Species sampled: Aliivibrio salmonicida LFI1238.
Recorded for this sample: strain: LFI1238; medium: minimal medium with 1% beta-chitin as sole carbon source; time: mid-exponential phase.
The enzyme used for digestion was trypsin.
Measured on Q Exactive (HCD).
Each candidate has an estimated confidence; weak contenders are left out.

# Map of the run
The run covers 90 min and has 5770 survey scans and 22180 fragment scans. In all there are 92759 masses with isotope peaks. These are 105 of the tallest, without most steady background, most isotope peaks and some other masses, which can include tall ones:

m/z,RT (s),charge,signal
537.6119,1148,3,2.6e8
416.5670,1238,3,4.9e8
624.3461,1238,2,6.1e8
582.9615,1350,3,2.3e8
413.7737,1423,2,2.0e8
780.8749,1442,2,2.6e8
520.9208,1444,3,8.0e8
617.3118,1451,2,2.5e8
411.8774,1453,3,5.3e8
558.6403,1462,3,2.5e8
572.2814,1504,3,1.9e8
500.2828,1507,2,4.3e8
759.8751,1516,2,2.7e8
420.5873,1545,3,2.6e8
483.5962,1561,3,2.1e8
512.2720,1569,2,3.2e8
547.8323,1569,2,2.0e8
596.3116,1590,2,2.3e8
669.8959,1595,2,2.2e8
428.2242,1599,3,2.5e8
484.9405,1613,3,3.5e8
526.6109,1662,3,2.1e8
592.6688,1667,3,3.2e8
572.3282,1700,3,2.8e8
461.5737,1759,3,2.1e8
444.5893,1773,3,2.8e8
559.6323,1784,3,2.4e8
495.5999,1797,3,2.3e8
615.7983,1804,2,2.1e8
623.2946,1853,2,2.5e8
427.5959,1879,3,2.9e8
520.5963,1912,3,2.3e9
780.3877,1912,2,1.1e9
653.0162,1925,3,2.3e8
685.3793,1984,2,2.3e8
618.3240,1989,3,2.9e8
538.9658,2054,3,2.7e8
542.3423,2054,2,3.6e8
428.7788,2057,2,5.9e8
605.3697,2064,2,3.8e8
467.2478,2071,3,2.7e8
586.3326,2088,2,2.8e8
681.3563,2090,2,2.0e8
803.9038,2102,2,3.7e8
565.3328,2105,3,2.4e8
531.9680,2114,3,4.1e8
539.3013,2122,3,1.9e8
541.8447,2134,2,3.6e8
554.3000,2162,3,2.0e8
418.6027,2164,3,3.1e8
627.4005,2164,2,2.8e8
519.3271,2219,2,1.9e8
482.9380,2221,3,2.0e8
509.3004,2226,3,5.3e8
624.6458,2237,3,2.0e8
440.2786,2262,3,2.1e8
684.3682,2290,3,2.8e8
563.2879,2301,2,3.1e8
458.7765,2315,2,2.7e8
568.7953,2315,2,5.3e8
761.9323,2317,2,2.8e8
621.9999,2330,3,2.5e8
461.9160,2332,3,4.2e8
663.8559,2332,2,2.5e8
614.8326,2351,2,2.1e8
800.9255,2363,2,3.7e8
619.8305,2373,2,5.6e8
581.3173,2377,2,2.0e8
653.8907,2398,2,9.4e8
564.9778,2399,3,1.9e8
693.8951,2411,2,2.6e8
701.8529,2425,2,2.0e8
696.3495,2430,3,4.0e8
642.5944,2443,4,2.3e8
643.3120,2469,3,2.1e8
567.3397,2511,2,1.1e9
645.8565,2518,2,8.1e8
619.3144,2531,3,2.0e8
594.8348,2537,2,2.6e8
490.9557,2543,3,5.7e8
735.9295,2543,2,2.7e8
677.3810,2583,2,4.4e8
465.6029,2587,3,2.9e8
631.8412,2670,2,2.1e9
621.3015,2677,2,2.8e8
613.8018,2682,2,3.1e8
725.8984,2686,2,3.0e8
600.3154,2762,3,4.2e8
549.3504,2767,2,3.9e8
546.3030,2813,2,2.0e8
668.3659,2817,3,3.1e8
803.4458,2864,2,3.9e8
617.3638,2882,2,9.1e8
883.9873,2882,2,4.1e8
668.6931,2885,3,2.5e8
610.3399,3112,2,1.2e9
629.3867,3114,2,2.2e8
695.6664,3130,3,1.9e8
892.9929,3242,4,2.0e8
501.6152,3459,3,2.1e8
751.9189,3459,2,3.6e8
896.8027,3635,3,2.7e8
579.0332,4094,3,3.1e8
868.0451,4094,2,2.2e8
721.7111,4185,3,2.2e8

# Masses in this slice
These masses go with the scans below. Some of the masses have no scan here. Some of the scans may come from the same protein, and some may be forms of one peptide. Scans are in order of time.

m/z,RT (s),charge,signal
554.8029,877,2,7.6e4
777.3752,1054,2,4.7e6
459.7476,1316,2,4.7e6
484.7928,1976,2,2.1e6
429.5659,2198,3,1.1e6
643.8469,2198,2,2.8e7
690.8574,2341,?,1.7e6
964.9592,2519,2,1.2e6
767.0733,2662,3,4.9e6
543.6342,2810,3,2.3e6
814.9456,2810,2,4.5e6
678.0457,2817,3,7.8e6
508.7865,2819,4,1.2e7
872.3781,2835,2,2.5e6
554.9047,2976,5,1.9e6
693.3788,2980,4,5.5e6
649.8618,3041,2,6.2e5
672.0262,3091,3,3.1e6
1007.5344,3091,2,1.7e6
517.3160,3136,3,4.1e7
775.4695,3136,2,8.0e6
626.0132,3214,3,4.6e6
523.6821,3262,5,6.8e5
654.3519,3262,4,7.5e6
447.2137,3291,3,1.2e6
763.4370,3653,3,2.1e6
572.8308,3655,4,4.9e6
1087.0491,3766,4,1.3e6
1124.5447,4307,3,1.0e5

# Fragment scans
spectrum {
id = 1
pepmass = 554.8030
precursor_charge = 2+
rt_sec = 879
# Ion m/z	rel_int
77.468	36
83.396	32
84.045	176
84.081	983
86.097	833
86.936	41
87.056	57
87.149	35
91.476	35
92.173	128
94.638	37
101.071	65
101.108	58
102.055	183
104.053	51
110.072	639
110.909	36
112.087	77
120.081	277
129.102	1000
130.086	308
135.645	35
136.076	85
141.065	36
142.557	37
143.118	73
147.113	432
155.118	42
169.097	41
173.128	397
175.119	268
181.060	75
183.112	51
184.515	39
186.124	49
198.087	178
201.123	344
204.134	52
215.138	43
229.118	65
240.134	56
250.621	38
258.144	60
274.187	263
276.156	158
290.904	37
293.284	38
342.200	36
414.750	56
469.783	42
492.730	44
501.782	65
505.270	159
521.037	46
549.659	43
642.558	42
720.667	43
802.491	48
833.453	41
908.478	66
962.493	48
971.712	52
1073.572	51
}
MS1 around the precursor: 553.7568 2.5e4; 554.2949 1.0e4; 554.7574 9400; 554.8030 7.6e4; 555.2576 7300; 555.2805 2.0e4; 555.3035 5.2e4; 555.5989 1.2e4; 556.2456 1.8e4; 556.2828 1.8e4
Ions assigned: no ion series assigned
Candidate: no reliable match

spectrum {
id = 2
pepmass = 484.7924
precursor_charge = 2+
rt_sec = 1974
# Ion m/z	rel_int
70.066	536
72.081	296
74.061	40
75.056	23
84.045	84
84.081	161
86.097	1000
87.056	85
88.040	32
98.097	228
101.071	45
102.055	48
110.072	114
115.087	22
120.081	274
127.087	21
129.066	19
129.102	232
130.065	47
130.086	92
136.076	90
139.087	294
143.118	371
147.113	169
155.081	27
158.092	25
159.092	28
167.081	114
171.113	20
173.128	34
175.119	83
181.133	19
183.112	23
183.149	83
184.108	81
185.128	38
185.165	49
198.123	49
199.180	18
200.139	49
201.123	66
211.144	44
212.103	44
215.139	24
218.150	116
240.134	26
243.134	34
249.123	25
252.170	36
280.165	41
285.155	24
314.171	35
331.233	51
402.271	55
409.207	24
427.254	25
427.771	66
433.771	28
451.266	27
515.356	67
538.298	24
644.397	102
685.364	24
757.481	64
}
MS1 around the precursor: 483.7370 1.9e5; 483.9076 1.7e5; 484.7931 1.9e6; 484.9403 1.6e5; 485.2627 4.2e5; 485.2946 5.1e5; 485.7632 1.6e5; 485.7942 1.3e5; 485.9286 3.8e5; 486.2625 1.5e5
Ions assigned: imm. P = 70.066, imm. E-H2O = 84.045, imm. K-NH3 = 84.081, imm. L/I = 86.097, a1 = 87.056, imm. E = 102.055, y1-H2O = 129.102, y1-NH3 = 130.086, y1 = 147.113, PL-CO internal = 183.149, a2 = 184.108, LA internal = 185.128, y2-H2O = 200.139, y2-NH3 = 201.123, PL internal = 211.144, b2 = 212.103, LE-CO internal = 215.139, y2 = 218.150, LE internal = 243.134, ELA internal = 314.171, y3 = 331.233, y4 = 402.271, LELA internal = 427.254, y8^2 = 427.771, y5 = 515.356, y6 = 644.397, y7 = 757.481
Candidate: [Carbamidomethyl]-GPLELALAK
ID confidence: good, 90%
Protein: Glutamate--tRNA ligase (gltX, B6EJQ3)

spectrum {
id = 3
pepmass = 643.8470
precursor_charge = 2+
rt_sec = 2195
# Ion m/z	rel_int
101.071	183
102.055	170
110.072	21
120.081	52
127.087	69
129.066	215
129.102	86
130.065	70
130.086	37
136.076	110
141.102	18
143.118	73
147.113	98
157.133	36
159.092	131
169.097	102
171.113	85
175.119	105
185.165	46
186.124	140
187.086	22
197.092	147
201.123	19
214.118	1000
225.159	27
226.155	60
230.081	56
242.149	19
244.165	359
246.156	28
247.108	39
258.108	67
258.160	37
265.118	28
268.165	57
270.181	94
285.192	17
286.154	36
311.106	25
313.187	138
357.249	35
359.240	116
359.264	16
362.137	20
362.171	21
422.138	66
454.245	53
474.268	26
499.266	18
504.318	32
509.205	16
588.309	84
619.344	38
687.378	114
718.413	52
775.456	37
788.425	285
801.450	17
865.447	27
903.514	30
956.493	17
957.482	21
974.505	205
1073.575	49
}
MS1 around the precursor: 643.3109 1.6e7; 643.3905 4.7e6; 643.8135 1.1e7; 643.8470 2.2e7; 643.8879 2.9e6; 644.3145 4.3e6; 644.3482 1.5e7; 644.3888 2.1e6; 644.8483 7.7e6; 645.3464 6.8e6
Ions assigned: imm. W = 159.092, y1 = 175.119, a2 = 186.124, b2-NH3 = 197.092, TV internal = 201.123, b2 = 214.118, y2 = 246.156, VW-CO internal = 258.160, a3 = 285.192, VW internal = 286.154, b3 = 313.187, y3 = 359.240, y4 = 474.268, b4 = 499.266, y5 = 588.309, y6 = 687.378, y7 = 788.425, y8-H2O = 956.493, y8-NH3 = 957.482, y8 = 974.505, y9 = 1073.575
Candidate: VNVWTVNDLAR
ID confidence: firm, 99%
Protein: Glycerophosphoryl diester phosphodiesterase (VSAL_II0337, B6EQW1)
Likely interfering peptide: GAEYM[Oxidation]VDFLPK/2 at m/z 643.31, with b2 = 129.066, y1 = 147.113, y2 = 244.165, b3 = 258.108, y3 = 357.249, y4 = 504.318, y5 = 619.344, y6 = 718.413, y7 = 865.447

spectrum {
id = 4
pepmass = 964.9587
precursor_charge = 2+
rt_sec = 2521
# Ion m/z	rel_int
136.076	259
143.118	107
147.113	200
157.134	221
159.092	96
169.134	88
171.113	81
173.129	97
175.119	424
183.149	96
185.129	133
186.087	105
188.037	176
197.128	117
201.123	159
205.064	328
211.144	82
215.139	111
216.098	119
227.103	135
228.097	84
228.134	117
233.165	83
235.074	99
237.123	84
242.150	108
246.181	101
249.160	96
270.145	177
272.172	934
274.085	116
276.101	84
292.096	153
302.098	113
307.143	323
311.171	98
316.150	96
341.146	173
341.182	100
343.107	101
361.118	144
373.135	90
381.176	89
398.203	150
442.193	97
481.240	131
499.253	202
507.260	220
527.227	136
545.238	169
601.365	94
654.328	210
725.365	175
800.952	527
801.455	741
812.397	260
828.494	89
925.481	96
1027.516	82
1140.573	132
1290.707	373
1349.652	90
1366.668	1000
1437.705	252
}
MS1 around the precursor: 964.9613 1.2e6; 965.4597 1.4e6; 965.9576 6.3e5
Ions assigned: y1 = 147.113, b2 = 205.064, b3-CH4SO = 228.097, b3-H2O = 274.085, b3 = 292.096, y2 = 307.143, PEN internal = 341.146, b4-H2O = 361.118, PENT internal = 442.193, b6-CH4SO = 499.253, y4 = 507.260, b6-H2O = 545.238, y5 = 654.328, y6 = 725.365, y7 = 812.397, y8 = 925.481, y10 = 1140.573, y12-NH3 = 1349.652, y12 = 1366.668, y13 = 1437.705
Candidate: GM[Oxidation]SSLAPENTLSAFSLC[Carbamidomethyl]K
ID confidence: firm, 99%
Protein: Glycerophosphoryl diester phosphodiesterase (VSAL_II0337, B6EQW1)

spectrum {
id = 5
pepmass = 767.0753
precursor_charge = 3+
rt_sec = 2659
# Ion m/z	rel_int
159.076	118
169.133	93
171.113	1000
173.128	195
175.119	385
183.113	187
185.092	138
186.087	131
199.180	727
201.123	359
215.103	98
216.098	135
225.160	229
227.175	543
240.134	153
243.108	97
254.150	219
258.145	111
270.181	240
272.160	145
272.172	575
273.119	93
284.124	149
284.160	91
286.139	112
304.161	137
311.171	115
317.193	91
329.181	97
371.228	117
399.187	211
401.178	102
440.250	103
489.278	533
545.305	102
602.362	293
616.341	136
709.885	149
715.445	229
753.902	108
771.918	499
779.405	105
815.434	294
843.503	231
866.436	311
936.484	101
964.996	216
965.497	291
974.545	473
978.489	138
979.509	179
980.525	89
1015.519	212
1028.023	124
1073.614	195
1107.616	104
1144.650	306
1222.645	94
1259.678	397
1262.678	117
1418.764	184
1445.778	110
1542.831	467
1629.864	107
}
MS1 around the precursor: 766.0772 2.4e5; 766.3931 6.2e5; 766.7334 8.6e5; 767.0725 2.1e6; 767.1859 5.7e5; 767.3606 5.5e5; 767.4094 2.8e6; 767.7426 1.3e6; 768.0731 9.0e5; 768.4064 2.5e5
Ions assigned: TG internal = 159.076, b2 = 171.113, VT-CO internal = 173.128, y1 = 175.119, VT-H2O internal = 183.113, SP internal = 185.092, GQ internal = 186.087, LI-CO internal = 199.180, VT internal = 201.123, VD internal = 215.103, QS internal = 216.098, LI internal = 227.175, KE-H2O internal = 240.134, GGQ internal = 243.108, AVT-H2O internal = 254.150, KE internal = 258.145, b3 = 270.181, AVT internal = 272.160, GQS internal = 273.119, PSV internal = 284.160, VDA internal = 286.139, y2 = 304.161, AVTG internal = 329.181, b4 = 371.228, PSVD internal = 399.187, y4 = 489.278, y5 = 602.362, y6 = 715.445, y14^2 = 771.918, y15^2 = 815.434, y7 = 843.503, y18^2 = 936.484, y19^2 = 964.996, y19^2+i = 965.497, y8 = 974.545, y20^2 = 1015.519, y9 = 1073.614, y10 = 1144.650, y11 = 1259.678, y13 = 1445.778, y14 = 1542.831, y15 = 1629.864
Candidate: VAVTGGGQSPSVDAVMQLIGKER
ID confidence: firm, 99%
Protein: Glutamate--tRNA ligase (gltX, B6EJQ3)

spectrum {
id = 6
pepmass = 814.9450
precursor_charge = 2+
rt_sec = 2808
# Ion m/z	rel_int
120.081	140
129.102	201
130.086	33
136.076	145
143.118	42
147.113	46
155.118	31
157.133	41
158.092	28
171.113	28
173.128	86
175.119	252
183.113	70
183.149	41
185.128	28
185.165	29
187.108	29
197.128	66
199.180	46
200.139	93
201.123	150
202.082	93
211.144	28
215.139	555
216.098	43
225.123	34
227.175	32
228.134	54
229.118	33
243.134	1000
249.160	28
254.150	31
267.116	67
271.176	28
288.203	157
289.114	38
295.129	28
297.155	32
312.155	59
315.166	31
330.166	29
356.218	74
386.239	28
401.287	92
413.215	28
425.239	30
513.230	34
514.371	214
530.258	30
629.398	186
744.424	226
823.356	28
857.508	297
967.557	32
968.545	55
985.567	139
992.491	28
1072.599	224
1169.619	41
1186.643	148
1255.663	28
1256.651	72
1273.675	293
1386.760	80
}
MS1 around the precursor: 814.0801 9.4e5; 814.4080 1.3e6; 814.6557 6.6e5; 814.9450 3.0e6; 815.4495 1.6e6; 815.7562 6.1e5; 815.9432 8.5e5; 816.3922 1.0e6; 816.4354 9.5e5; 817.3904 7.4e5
Ions assigned: y1-NH3 = 158.092, IS-CO internal = 173.128, y1 = 175.119, IS-H2O internal = 183.113, LI-CO internal = 199.180, IS internal = 201.123, SN internal = 202.082, a2 = 215.139, SQ internal = 216.098, b2-H2O = 225.123, LI internal = 227.175, LD internal = 229.118, b2 = 243.134, y2-NH3 = 271.176, y2 = 288.203, SNS internal = 289.114, ISN-H2O internal = 297.155, EIS-H2O internal = 312.155, ISN internal = 315.166, EIS internal = 330.166, b3 = 356.218, y3 = 401.287, b4-H2O = 425.239, y4 = 514.371, y5 = 629.398, y6 = 744.424, y7 = 857.508, y8-H2O = 967.557, y8-NH3 = 968.545, y8 = 985.567, y9 = 1072.599, y10-NH3 = 1169.619, y10 = 1186.643, y11-H2O = 1255.663, y11-NH3 = 1256.651, y11 = 1273.675, y12 = 1386.760
Candidate: IEISNSQLDDLIIR
ID confidence: firm, 99%
Protein: Glutamate--tRNA ligase (gltX, B6EJQ3)

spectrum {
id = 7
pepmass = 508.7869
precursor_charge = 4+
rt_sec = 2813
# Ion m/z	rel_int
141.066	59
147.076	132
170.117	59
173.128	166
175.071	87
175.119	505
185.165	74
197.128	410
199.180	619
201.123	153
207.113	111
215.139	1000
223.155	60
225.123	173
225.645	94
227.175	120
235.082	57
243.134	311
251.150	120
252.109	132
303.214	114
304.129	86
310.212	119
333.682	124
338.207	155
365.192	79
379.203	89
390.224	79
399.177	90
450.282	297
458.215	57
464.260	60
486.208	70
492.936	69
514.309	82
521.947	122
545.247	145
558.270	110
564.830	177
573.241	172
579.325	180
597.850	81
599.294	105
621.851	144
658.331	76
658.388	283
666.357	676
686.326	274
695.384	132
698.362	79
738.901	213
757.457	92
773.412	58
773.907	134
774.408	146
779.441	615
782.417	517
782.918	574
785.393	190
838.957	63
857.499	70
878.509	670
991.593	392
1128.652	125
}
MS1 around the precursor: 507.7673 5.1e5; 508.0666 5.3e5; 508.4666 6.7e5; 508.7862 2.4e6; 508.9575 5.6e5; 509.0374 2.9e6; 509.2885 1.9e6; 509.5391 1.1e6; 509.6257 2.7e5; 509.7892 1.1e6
Ions assigned: SS-CO internal = 147.076, IS-CO internal = 173.128, SS internal = 175.071, y1 = 175.119, LI-CO internal = 199.180, IS internal = 201.123, a2 = 215.139, HL-CO internal = 223.155, b2-H2O = 225.123, y3^2 = 225.645, LI internal = 227.175, b2 = 243.134, HL internal = 251.150, NH internal = 252.109, y2 = 303.214, y5^2 = 333.682, b3-H2O = 338.207, NHL internal = 365.192, y6^2 = 390.224, FNH internal = 399.177, y3 = 450.282, NHLV internal = 464.260, SFNH internal = 486.208, y12^3 = 492.936, y13^3 = 521.947, y9^2 = 564.830, y4 = 579.325, y10^2 = 621.851, y5 = 666.357, y11^2 = 695.384, y12^2 = 738.901, y13-H2O^2 = 773.412, y13-NH3^2 = 773.907, y13-NH3^2+i = 774.408, y6 = 779.441, y13^2 = 782.417, b14-H2O^2 = 782.918, y14^2 = 838.957, y7 = 878.509, y8 = 991.593, y9 = 1128.652
Candidate: ELIISSFNHLVLSEFKR
ID confidence: firm, 99%
Protein: Glycerophosphoryl diester phosphodiesterase (VSAL_II0337, B6EQW1)

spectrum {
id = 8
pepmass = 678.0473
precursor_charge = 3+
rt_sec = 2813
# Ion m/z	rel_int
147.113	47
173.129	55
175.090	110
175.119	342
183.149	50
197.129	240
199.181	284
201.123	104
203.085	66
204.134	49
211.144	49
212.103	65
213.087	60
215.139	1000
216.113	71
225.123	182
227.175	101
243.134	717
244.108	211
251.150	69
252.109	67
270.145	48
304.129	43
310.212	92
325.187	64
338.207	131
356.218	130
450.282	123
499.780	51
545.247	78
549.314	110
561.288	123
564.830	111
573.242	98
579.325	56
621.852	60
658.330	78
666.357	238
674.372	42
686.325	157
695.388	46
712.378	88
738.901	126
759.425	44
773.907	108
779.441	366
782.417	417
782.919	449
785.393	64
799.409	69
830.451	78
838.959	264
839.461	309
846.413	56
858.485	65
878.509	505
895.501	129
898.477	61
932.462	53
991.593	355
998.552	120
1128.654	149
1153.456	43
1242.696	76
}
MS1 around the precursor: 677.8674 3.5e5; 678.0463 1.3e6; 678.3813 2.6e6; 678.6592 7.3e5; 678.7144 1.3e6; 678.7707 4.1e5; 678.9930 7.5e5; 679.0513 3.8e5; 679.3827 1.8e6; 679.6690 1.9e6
Same neutral mass as scan 7, in a different charge state and at about the same time. Recurring here: scan 7's y8, y9, y9^2, y10^2, y11^2, y12^2, y13^2 and y14^2.
Ions assigned: IS-CO internal = 173.129, y1 = 175.119, LI-CO internal = 199.181, IS internal = 201.123, a2 = 215.139, b2-H2O = 225.123, LI internal = 227.175, b2 = 243.134, HL internal = 251.150, NH internal = 252.109, b3-H2O = 338.207, b3 = 356.218, y3 = 450.282, y9^2 = 564.830, y4 = 579.325, y10^2 = 621.852, y5 = 666.357, y11^2 = 695.388, y12^2 = 738.901, y13-NH3^2 = 773.907, y6 = 779.441, y13^2 = 782.417, b14-H2O^2 = 782.919, y14-NH3^2 = 830.451, y14^2 = 838.959, y14^2+i = 839.461, y7 = 878.509, y15^2 = 895.501, y8 = 991.593, y9 = 1128.654, y10 = 1242.696
Candidate: ELIISSFNHLVLSEFKR
ID confidence: firm, 99%
Protein: Glycerophosphoryl diester phosphodiesterase (VSAL_II0337, B6EQW1)

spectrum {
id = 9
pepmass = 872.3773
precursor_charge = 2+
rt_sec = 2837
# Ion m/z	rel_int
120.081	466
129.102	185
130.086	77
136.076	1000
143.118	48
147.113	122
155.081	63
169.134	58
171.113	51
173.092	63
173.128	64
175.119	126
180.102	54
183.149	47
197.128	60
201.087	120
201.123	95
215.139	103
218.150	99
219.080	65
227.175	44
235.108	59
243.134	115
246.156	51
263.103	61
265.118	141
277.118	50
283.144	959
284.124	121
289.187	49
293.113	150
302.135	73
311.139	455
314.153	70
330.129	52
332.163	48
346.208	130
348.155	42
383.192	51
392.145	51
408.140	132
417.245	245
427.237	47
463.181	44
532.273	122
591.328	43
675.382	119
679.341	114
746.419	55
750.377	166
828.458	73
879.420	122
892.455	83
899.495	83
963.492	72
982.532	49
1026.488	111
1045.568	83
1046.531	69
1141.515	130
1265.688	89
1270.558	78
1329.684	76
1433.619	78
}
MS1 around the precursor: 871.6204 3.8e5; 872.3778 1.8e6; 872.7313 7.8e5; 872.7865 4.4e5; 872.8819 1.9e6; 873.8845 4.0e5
Ions assigned: imm. F = 120.081, y1-H2O = 129.102, y1-NH3 = 130.086, imm. Y = 136.076, y1 = 147.113, EA-CO internal = 173.092, EA internal = 201.087, y2-NH3 = 201.123, y2 = 218.150, DF-CO internal = 235.108, DF internal = 263.103, YE-CO internal = 265.118, FE internal = 277.118, a2 = 283.144, y3 = 289.187, YE internal = 293.113, b2 = 311.139, y4 = 346.208, FEA internal = 348.155, EDF internal = 392.145, YED internal = 408.140, y5 = 417.245, DFEA internal = 463.181, y6 = 532.273, y7 = 679.341, y8 = 750.377, y9 = 879.420, y10 = 1026.488, y11 = 1141.515, y12 = 1270.558, y13 = 1433.619
Candidate: YFYEDFEAFDAGAAK
ID confidence: firm, 99%
Protein: Glutamate--tRNA ligase (gltX, B6EJQ3)

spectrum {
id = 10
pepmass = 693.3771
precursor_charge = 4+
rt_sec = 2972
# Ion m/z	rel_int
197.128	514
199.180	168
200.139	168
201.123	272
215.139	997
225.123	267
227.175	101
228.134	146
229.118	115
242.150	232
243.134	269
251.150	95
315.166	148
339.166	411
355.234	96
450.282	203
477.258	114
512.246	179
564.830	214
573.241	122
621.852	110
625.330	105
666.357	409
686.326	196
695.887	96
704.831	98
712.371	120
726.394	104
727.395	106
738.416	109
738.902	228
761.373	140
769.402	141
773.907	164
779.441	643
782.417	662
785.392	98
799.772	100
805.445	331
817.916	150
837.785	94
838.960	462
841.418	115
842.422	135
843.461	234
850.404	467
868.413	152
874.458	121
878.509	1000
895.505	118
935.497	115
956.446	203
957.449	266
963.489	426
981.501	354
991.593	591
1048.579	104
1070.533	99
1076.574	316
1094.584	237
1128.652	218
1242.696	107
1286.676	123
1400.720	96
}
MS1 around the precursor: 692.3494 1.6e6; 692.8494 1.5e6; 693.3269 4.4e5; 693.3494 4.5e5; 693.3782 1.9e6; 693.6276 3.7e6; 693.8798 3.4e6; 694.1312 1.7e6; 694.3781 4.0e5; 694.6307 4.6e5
Against scan 8, this peptide measures about 738.36 Da heavier. Recurring here: that scan's y9, y9^2, y10, y10^2, y12^2, y13^2, y14^2 and y15^2. Moved by the same mass: that scan's b3 to 1094.584 (b9 here).
Ions assigned: LI-CO internal = 199.180, LN-CO internal = 200.139, a2 = 215.139, b2-H2O = 225.123, LI internal = 227.175, LN internal = 228.134, b2 = 243.134, HL internal = 251.150, b3-H2O = 339.166, y3 = 450.282, PERE internal = 512.246, y9^2 = 564.830, y10^2 = 621.852, PEREL internal = 625.330, y5 = 666.357, PERELI internal = 738.416, y12^2 = 738.902, y13-NH3^2 = 773.907, y6 = 779.441, y13^2 = 782.417, y20^3 = 805.445, y14^2 = 838.960, y21^3 = 843.461, b7-H2O = 850.404, b7 = 868.413, y7 = 878.509, y15^2 = 895.505, b8-H2O = 963.489, b8 = 981.501, y8 = 991.593, b9-H2O = 1076.574, b9 = 1094.584, y9 = 1128.652, y10 = 1242.696
Candidate: ELNPERELIISSFNHLVLSEFKR
ID confidence: firm, 99%
Protein: Glycerophosphoryl diester phosphodiesterase (VSAL_II0337, B6EQW1)
Likely interfering peptide: LSNLDDAFSVFR/2 at m/z 692.35, with b2 = 201.123, b3 = 315.166, y6 = 726.394, y7 = 841.418, y8 = 956.446

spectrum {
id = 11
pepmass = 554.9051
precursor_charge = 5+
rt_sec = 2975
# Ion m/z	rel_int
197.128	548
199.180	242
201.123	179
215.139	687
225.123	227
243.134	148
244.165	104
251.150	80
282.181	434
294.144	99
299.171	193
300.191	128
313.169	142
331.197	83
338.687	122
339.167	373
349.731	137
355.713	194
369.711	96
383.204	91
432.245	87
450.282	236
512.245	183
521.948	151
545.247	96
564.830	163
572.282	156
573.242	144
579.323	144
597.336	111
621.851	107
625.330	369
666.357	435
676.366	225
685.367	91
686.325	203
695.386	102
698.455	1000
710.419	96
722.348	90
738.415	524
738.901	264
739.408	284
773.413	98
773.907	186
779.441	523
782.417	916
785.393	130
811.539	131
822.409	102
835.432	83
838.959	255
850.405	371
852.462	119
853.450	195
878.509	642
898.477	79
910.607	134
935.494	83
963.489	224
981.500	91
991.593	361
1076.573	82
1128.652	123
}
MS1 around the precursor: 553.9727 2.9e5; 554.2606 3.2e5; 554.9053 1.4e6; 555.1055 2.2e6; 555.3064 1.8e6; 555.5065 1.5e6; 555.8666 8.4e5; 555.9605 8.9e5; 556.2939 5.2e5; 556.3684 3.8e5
The same neutral mass as scan 10, at another charge and at about the same time. The peaks in common include scan 10's y7, y8, y9, y9^2, y10^2, y12^2, y13^2 and y14^2.
Ions assigned: IS internal = 201.123, a2 = 215.139, b2-H2O = 225.123, b2 = 243.134, HL internal = 251.150, VLS-H2O internal = 282.181, VLS internal = 300.191, b3-H2O = 339.167, PER internal = 383.204, y3 = 450.282, PERE internal = 512.245, y13^3 = 521.948, y9^2 = 564.830, y4 = 579.323, y15^3 = 597.336, y10^2 = 621.851, PEREL internal = 625.330, y5 = 666.357, y11^2 = 695.386, b6-NH3 = 722.348, PERELI internal = 738.415, y12^2 = 738.901, y12^2+i = 739.408, y13-H2O^2 = 773.413, y13-NH3^2 = 773.907, y6 = 779.441, y13^2 = 782.417, y14^2 = 838.959, b7-H2O = 850.405, y7 = 878.509, b8-H2O = 963.489, b8 = 981.500, y8 = 991.593, b9-H2O = 1076.573, y9 = 1128.652
Candidate: ELNPERELIISSFNHLVLSEFKR
ID confidence: firm, 99%
Protein: Glycerophosphoryl diester phosphodiesterase (VSAL_II0337, B6EQW1)

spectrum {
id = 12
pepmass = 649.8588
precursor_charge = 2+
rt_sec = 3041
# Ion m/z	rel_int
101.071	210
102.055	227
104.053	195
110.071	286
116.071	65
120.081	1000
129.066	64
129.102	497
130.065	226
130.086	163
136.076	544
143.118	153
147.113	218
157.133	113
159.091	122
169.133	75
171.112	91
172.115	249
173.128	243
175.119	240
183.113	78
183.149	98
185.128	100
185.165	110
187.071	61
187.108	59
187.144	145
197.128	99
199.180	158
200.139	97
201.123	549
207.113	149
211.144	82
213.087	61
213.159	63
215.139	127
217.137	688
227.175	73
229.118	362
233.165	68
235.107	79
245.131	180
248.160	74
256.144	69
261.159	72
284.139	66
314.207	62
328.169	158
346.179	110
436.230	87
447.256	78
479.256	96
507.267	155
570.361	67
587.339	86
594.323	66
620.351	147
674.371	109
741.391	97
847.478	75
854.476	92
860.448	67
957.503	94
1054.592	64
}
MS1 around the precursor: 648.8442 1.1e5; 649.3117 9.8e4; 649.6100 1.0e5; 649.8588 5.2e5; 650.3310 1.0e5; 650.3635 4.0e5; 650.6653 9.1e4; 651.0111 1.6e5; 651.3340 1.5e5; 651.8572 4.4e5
Ions assigned: imm. Q = 101.071, imm. M = 104.053, imm. F = 120.081, y1-H2O = 129.102, y1-NH3 = 130.086, y1 = 147.113, a2 = 217.137, b2 = 245.131, y2 = 248.160, ITV internal = 314.207, b3-H2O = 328.169, b3 = 346.179, y4 = 447.256, y5 = 594.323, y6 = 741.391, y7 = 854.476, y9 = 1054.592
Candidate: MITVLFFAQTK
ID confidence: good, 90%
Protein: Molybdopterin synthase sulfur carrier subunit (moaD, B6EGI4)

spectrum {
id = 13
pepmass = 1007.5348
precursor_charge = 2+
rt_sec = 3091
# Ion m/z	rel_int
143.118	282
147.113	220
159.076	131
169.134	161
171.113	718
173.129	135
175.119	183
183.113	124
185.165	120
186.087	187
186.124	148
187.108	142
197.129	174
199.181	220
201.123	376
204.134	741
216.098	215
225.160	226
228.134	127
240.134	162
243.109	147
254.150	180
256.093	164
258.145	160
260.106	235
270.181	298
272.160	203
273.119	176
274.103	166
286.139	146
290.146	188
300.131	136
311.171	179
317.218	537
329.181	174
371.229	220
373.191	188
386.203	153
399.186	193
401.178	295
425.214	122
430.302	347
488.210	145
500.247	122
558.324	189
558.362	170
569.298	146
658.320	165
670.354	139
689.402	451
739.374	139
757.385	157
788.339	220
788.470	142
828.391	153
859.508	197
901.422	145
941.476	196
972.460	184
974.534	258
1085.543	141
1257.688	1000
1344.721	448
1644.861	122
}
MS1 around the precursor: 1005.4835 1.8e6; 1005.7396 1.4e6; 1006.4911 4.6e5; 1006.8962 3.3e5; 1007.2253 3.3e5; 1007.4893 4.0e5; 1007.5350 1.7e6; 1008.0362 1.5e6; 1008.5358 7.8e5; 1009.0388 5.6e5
Against scan 5, the neutral mass is about 285.15 Da lighter. The peaks in common include that scan's b2, b3 and b4. Moved by the same mass: scan 5's y4 to 204.134 (y2 here), y5 to 317.218 (y3 here), y6 to 430.302 (y4 here), y7 to 558.362 (y5 here), y8 to 689.402 (y6 here).
Ions assigned: a2 = 143.118, y1 = 147.113, TG internal = 159.076, b2 = 171.113, VT-CO internal = 173.129, VT-H2O internal = 183.113, GQ internal = 186.087, y2-H2O = 186.124, y2-NH3 = 187.108, VT internal = 201.123, y2 = 204.134, QS internal = 216.098, VTG-H2O internal = 240.134, GGQ internal = 243.109, AVT-H2O internal = 254.150, VTG internal = 258.145, MQ internal = 260.106, b3 = 270.181, AVT internal = 272.160, GQS internal = 273.119, VDA internal = 286.139, GGGQ internal = 300.131, y3 = 317.218, AVTG internal = 329.181, b4 = 371.229, MQL internal = 373.191, PSVD internal = 399.186, y4 = 430.302, y5 = 558.362, b8 = 670.354, y6 = 689.402, b9-H2O = 739.374, b9 = 757.385, y7 = 788.470, y8 = 859.508, b11 = 941.476, y9 = 974.534, y12 = 1257.688, y13 = 1344.721
Candidate: VAVTGGGQSPSVDAVMQLIGK
ID confidence: firm, 99%
Protein: Glutamate--tRNA ligase (gltX, B6EJQ3)

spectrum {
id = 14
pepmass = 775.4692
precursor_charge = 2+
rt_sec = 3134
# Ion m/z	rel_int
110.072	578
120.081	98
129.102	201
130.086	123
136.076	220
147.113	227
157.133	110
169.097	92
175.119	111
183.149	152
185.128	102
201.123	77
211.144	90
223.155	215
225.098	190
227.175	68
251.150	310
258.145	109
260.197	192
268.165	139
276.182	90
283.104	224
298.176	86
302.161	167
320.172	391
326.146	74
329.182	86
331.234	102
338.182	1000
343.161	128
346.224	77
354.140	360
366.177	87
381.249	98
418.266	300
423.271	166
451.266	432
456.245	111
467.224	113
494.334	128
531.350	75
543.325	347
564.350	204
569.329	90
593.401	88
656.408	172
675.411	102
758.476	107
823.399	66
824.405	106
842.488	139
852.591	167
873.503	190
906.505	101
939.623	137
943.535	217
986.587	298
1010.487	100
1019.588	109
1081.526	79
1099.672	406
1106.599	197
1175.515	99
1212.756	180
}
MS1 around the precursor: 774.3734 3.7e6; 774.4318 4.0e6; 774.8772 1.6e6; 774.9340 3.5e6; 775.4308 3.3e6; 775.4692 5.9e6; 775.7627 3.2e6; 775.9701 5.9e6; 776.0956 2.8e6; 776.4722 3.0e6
Ions assigned: imm. H = 110.072, y1-H2O = 129.102, y1-NH3 = 130.086, y1 = 147.113, b2 = 201.123, HL-CO internal = 223.155, SH internal = 225.098, LL internal = 227.175, HL internal = 251.150, y2 = 260.197, b3-H2O = 320.172, y3 = 331.234, b3 = 338.182, IDN internal = 343.161, y4 = 418.266, a4 = 423.271, b4 = 451.266, LIDN internal = 456.245, y5 = 531.350, b5 = 564.350, y12^2 = 675.411, y7 = 758.476, y8 = 873.503, b8 = 906.505, y9 = 986.587, b9 = 1019.588, y10 = 1099.672, y11 = 1212.756
Candidate: LSHLLIDNLISALK
ID confidence: firm, 99%
Protein: Glycerophosphoryl diester phosphodiesterase (VSAL_II0337, B6EQW1)
Likely interfering peptide: LASGLYTWLPTGLR/2 at m/z 774.43, with y1 = 175.119, b2 = 185.128, b4 = 329.182, y5 = 543.325, y6 = 656.408, y7 = 842.488, y8 = 943.535, y9 = 1106.599

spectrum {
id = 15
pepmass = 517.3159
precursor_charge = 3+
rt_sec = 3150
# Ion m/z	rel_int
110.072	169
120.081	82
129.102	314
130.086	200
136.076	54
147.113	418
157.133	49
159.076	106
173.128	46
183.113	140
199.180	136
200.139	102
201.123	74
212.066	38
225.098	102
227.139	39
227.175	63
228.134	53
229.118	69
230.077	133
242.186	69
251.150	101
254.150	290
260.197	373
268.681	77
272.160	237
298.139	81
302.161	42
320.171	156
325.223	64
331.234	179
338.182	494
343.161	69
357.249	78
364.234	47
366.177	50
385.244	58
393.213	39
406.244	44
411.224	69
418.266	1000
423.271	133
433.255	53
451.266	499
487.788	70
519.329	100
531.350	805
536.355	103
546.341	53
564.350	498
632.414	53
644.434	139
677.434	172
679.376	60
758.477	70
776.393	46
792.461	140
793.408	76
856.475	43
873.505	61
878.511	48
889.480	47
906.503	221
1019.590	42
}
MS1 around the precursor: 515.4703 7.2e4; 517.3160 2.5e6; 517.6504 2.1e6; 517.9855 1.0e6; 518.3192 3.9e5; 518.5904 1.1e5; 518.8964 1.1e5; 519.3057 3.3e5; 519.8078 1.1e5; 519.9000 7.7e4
Same neutral mass as scan 14, in a different charge state and at about the same time. The peaks in common include scan 14's b9, y1, y2, y3, y4, y5, y7 and y8.
Ions assigned: imm. H = 110.072, y1-H2O = 129.102, y1-NH3 = 130.086, y1 = 147.113, SA internal = 159.076, a2 = 173.128, b2-H2O = 183.113, LL-CO internal = 199.180, NL-CO internal = 200.139, b2 = 201.123, SH internal = 225.098, LL internal = 227.175, NL internal = 228.134, ID internal = 229.118, DN internal = 230.077, y2-H2O = 242.186, HL internal = 251.150, ISA-H2O internal = 254.150, y2 = 260.197, ISA internal = 272.160, b3-H2O = 320.171, y3 = 331.234, b3 = 338.182, IDN internal = 343.161, HLL internal = 364.234, LISA internal = 385.244, y4 = 418.266, a4 = 423.271, b4-H2O = 433.255, b4 = 451.266, y5 = 531.350, a5 = 536.355, b5-H2O = 546.341, b5 = 564.350, y6 = 644.434, b6 = 677.434, y7 = 758.477, b7 = 792.461, y8-NH3 = 856.475, y8 = 873.505, a8 = 878.511, b8-NH3 = 889.480, b8 = 906.503, b9 = 1019.590
Candidate: LSHLLIDNLISALK
ID confidence: firm, 99%
Protein: Glycerophosphoryl diester phosphodiesterase (VSAL_II0337, B6EQW1)

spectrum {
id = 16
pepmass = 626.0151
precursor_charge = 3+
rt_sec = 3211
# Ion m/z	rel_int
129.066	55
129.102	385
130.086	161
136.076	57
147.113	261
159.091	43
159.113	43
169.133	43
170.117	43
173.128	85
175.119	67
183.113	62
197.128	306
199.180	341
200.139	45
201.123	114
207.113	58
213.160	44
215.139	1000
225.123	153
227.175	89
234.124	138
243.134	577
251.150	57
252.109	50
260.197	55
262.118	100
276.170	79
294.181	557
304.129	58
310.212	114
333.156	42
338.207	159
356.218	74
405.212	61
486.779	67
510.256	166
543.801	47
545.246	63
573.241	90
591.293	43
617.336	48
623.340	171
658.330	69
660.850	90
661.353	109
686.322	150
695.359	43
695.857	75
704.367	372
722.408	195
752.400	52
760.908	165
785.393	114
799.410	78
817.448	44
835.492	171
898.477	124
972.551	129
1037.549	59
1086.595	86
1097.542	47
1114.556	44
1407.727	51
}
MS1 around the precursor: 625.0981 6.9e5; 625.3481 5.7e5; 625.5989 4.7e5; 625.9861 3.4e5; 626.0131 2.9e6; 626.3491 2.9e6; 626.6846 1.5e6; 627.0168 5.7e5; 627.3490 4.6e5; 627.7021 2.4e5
Compared with scan 7, the neutral mass is about 156.10 Da lighter. Recurring here: that scan's b2. Moved by the same mass: scan 7's y2 to 147.113 (y1 here), y3 to 294.181 (y2 here), y5 to 510.256 (y4 here), y6 to 623.340 (y5 here), y7 to 722.408 (y6 here).
Ions assigned: y1-H2O = 129.102, y1-NH3 = 130.086, y1 = 147.113, IS-CO internal = 173.128, IS-H2O internal = 183.113, LI-CO internal = 199.180, IS internal = 201.123, LV internal = 213.160, a2 = 215.139, b2-H2O = 225.123, LI internal = 227.175, FN-CO internal = 234.124, b2 = 243.134, HL internal = 251.150, NH internal = 252.109, FN internal = 262.118, y2-H2O = 276.170, y2 = 294.181, b3-H2O = 338.207, b3 = 356.218, y3-H2O = 405.212, y8^2 = 486.779, y4 = 510.256, y9^2 = 543.801, y10^2 = 617.336, y5 = 623.340, y11^2 = 660.850, y11^2+i = 661.353, y12-H2O^2 = 695.359, y12-NH3^2 = 695.857, y12^2 = 704.367, y6 = 722.408, y13-NH3^2 = 752.400, y13^2 = 760.908, y14^2 = 817.448, y7 = 835.492, y8 = 972.551, y9 = 1086.595, y12 = 1407.727
Candidate: ELIISSFNHLVLSEFK
ID confidence: firm, 99%
Protein: Glycerophosphoryl diester phosphodiesterase (VSAL_II0337, B6EQW1)

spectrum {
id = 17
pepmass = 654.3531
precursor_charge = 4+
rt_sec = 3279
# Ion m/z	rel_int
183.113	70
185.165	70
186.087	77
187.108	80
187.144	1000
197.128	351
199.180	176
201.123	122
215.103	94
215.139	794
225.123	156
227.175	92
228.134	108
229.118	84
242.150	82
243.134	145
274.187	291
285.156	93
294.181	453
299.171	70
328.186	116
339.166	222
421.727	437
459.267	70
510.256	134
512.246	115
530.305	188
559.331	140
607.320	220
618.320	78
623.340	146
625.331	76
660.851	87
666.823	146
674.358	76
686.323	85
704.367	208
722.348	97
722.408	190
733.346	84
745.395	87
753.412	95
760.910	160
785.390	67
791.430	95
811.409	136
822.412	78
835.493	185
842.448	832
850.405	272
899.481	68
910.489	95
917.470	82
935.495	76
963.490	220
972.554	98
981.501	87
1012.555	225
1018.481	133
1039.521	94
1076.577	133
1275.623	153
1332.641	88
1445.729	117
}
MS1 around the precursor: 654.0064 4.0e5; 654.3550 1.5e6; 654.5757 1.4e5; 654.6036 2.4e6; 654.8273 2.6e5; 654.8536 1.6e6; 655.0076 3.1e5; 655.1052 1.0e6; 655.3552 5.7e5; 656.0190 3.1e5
Relative to scan 10, the neutral mass is about 156.10 Da lighter. The peaks in common include scan 10's b2 and b8. Moved by the same mass: scan 10's y3 to 294.181 (y2 here), y5 to 510.256 (y4 here), y6 to 623.340 (y5 here), y7 to 722.408 (y6 here), y8 to 835.493 (y7 here).
Ions assigned: a2 = 215.139, b2-H2O = 225.123, b2 = 243.134, y2 = 294.181, b3-H2O = 339.166, y4 = 510.256, PERE internal = 512.246, y5 = 623.340, PEREL internal = 625.331, y11^2 = 660.851, y12^2 = 704.367, b6-NH3 = 722.348, y6 = 722.408, y19^3 = 753.412, y13^2 = 760.910, y20^3 = 791.430, y7 = 835.493, b7-H2O = 850.405, b8-H2O = 963.490, y8 = 972.554, b8 = 981.501, b9-H2O = 1076.577
Candidate: ELNPERELIISSFNHLVLSEFK
ID confidence: firm, 99%
Protein: Glycerophosphoryl diester phosphodiesterase (VSAL_II0337, B6EQW1)

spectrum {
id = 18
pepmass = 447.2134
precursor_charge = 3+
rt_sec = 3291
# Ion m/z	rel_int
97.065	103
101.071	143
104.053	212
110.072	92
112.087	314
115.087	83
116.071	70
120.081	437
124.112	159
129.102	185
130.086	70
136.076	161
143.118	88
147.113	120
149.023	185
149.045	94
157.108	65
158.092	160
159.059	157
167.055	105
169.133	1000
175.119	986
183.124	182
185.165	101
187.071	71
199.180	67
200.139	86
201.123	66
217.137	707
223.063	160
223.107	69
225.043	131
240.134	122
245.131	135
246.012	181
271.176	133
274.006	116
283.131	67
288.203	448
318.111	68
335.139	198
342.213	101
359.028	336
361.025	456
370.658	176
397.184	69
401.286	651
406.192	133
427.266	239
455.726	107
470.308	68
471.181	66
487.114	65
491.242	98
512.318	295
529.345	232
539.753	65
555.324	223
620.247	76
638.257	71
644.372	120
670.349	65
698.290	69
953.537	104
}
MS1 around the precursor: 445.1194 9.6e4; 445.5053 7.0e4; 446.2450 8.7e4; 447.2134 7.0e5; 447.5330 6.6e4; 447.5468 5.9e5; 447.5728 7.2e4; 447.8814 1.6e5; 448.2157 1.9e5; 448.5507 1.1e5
Ions assigned: no ion series assigned
Candidate: unidentified

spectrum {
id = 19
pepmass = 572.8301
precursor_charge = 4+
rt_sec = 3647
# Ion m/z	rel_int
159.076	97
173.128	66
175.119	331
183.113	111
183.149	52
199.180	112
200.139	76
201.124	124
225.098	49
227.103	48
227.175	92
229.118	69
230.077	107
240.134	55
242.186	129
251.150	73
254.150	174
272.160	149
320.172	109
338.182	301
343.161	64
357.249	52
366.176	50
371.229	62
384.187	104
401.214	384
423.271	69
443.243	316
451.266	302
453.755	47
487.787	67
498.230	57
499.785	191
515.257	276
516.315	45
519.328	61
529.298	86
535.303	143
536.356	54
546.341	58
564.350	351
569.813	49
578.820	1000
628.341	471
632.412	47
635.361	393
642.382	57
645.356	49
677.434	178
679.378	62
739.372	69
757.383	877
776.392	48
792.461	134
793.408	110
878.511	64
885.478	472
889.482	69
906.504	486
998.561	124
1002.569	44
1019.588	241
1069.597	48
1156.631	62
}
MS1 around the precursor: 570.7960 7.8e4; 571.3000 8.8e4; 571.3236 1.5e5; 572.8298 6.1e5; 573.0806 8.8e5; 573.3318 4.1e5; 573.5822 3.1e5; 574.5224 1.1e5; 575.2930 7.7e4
Relative to scan 15, this peptide measures about 738.37 Da heavier. Shared peaks include that scan's b2, b3, b4, b5, b6, b7, b8 and b9. Shifted by that mass: scan 15's y1 to 885.478 (y7 here), y2 to 998.561 (y8 here), y3 to 1069.597 (y9 here), y4 to 1156.631 (y10 here).
Ions assigned: SA internal = 159.076, a2 = 173.128, y1 = 175.119, b2-H2O = 183.113, LL-CO internal = 199.180, b2 = 201.124, SH internal = 225.098, PE internal = 227.103, LL internal = 227.175, ID internal = 229.118, DN internal = 230.077, LK internal = 242.186, HL internal = 251.150, ISA-H2O internal = 254.150, ISA internal = 272.160, b3-H2O = 320.172, b3 = 338.182, IDN internal = 343.161, LKE internal = 371.229, y3-NH3 = 384.187, y3 = 401.214, a4 = 423.271, y7^2 = 443.243, b4 = 451.266, b8^2 = 453.755, y4-NH3 = 498.230, y8^2 = 499.785, y4 = 515.257, y9^2 = 535.303, a5 = 536.356, b5-H2O = 546.341, b5 = 564.350, y10-H2O^2 = 569.813, y10^2 = 578.820, y5 = 628.341, y11^2 = 635.361, b6 = 677.434, y6-H2O = 739.372, y6 = 757.383, b7 = 792.461, a8 = 878.511, y7 = 885.478, b8-NH3 = 889.482, b8 = 906.504, y8 = 998.561, b9-NH3 = 1002.569, b9 = 1019.588, y9 = 1069.597, y10 = 1156.631
Candidate: LSHLLIDNLISALKELNPER
ID confidence: firm, 99%
Protein: Glycerophosphoryl diester phosphodiesterase (VSAL_II0337, B6EQW1)

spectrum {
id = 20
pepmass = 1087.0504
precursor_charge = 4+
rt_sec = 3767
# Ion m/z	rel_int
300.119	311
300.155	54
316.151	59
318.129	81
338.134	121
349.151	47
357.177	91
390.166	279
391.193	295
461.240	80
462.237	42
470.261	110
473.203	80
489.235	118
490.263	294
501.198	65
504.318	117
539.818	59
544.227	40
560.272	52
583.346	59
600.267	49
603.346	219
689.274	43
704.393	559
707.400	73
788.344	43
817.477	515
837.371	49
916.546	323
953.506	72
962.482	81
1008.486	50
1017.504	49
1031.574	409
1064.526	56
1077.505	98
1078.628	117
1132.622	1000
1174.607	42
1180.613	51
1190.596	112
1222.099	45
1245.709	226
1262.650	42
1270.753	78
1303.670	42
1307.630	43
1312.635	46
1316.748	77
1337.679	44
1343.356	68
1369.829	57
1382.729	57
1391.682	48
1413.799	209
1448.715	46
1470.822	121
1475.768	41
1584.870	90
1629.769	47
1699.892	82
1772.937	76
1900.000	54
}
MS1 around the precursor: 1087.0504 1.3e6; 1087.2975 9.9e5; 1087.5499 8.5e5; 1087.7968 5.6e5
Ions assigned: b3-H2O = 300.119, SLD internal = 316.151, b3 = 318.129, ANY internal = 349.151, LDQ internal = 357.177, PEY internal = 390.166, y3 = 391.193, ANYL internal = 462.237, PEYV internal = 489.235, y4 = 490.263, b5 = 544.227, PEYVA internal = 560.272, y5 = 603.346, b6-H2O = 689.274, y6 = 704.393, y13^2 = 707.400, b7-H2O = 788.344, y7 = 817.477, y8 = 916.546, y9 = 1031.574, y10 = 1132.622, y11 = 1245.709, y12 = 1316.748, y13 = 1413.799, y14 = 1470.822, y15 = 1584.870, y16 = 1699.892, y18 = 1900.000
Candidate: TSEPEYVANYLQWHLDQKEISLDNGPAITDVITLVSER selected as M+1
ID confidence: fair, 80%
Also possible: TSEPEYVANYLQWHLDQ[Deamidated]KEISLDNGPAITDVITLVSER [speculative, 5%]; another sequence or form [speculative, 15%]
Protein: Glutamate--tRNA ligase (gltX, B6EJQ3)

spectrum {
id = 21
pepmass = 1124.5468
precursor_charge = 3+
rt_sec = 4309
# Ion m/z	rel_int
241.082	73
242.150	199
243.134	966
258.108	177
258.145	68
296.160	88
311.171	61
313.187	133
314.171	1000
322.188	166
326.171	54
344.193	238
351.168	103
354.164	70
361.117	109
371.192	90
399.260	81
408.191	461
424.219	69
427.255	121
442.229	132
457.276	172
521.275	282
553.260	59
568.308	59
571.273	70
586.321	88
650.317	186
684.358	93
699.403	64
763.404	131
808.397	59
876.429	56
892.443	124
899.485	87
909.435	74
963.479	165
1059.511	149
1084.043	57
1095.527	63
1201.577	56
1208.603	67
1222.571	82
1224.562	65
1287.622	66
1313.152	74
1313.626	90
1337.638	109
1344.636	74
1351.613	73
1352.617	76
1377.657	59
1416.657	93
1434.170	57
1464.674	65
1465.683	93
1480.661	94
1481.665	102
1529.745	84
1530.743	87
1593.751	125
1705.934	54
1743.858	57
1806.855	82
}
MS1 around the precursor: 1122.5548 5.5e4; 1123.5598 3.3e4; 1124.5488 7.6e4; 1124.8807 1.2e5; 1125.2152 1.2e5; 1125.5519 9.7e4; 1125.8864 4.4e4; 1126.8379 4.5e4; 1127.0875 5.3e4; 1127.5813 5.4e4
Ions assigned: LQ internal = 242.150, b2 = 243.134, QE internal = 258.108, b3-H2O = 296.160, ALQ internal = 313.187, b3 = 314.171, y4-CH4SO = 344.193, y3 = 351.168, C[Carbamidomethyl]AE internal = 361.117, LQE internal = 371.192, a4 = 399.260, y4 = 408.191, b4 = 427.255, EALQ internal = 442.229, y5-CH4SO = 457.276, y5 = 521.275, y10-H2O^2 = 553.260, y6-CH4SO = 586.321, y6 = 650.317, b6 = 684.358, y7-CH4SO = 699.403, y7 = 763.404, y8 = 892.443, y9-CH4SO = 899.485, y9 = 963.479, y10-CH4SO = 1059.511, b10 = 1201.577, y11 = 1222.571, y12-CH4SO = 1287.622, y23^2 = 1344.636, y12 = 1351.613, y12+i = 1352.617, y25-NH3^2 = 1464.674, y13 = 1480.661, y13+i = 1481.665, y14-CH4SO = 1529.745, y14-CH4SO+i = 1530.743, y14 = 1593.751, y16 = 1806.855
Candidate: IEALQEWTTENLHNVIEEVC[Carbamidomethyl]AELEIGM[Oxidation]GK
ID confidence: firm, 99%
Protein: Glutamate--tRNA ligase (gltX, B6EJQ3)

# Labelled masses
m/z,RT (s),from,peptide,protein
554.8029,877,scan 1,unassigned,-
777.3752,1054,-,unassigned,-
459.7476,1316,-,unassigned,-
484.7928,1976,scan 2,[Carbamidomethyl]-GPLELALAK,gltX
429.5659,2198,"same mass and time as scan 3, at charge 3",VNVWTVNDLAR,Glycerophosphoryl diester phosphodiesterase (B6EQW1)
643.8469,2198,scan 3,VNVWTVNDLAR,Glycerophosphoryl diester phosphodiesterase (B6EQW1)
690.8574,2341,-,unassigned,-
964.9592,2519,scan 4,GM[Oxidation]SSLAPENTLSAFSLC[Carbamidomethyl]K,Glycerophosphoryl diester phosphodiesterase (B6EQW1)
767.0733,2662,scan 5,VAVTGGGQSPSVDAVMQLIGKER,gltX
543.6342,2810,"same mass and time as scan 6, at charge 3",IEISNSQLDDLIIR,gltX
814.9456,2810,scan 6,IEISNSQLDDLIIR,gltX
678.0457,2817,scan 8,ELIISSFNHLVLSEFKR,Glycerophosphoryl diester phosphodiesterase (B6EQW1)
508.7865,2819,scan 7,ELIISSFNHLVLSEFKR,Glycerophosphoryl diester phosphodiesterase (B6EQW1)
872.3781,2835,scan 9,YFYEDFEAFDAGAAK,gltX
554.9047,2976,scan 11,ELNPERELIISSFNHLVLSEFKR,Glycerophosphoryl diester phosphodiesterase (B6EQW1)
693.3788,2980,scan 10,ELNPERELIISSFNHLVLSEFKR,Glycerophosphoryl diester phosphodiesterase (B6EQW1)
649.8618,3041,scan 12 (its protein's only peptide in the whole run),MITVLFFAQTK,moaD (rests on one peptide)
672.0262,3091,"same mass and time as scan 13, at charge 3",VAVTGGGQSPSVDAVMQLIGK,gltX
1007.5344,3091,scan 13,VAVTGGGQSPSVDAVMQLIGK,gltX
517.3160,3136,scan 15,LSHLLIDNLISALK,Glycerophosphoryl diester phosphodiesterase (B6EQW1)
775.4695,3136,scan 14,LSHLLIDNLISALK,Glycerophosphoryl diester phosphodiesterase (B6EQW1)
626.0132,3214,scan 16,ELIISSFNHLVLSEFK,Glycerophosphoryl diester phosphodiesterase (B6EQW1)
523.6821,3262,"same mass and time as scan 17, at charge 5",ELNPERELIISSFNHLVLSEFK,Glycerophosphoryl diester phosphodiesterase (B6EQW1)
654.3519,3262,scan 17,ELNPERELIISSFNHLVLSEFK,Glycerophosphoryl diester phosphodiesterase (B6EQW1)
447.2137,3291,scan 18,unassigned,-
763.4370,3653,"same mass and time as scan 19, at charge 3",LSHLLIDNLISALKELNPER,Glycerophosphoryl diester phosphodiesterase (B6EQW1)
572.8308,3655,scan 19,LSHLLIDNLISALKELNPER,Glycerophosphoryl diester phosphodiesterase (B6EQW1)
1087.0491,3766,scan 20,TSEPEYVANYLQWHLDQKEISLDNGPAITDVITLVSER selected as M+1 (uncertain),gltX
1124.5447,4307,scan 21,IEALQEWTTENLHNVIEEVC[Carbamidomethyl]AELEIGM[Oxidation]GK,gltX

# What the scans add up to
- Scans 2, 5, 6, 9, 13, 20 and 21: 7 peptides of Glutamate--tRNA ligase (gltX, B6EJQ3). These scans cover residues 163-176, 316-353, 366-380, 389-426 and 433-455 of its 474 residues.
- Scans 3, 4, 7, 8, 10, 11, 14, 15, 16, 17 and 19: 8 peptides of Glycerophosphoryl diester phosphodiesterase (VSAL_II0337, B6EQW1). These scans cover residues 9-26, 119-155 and 209-219 of its 245 residues.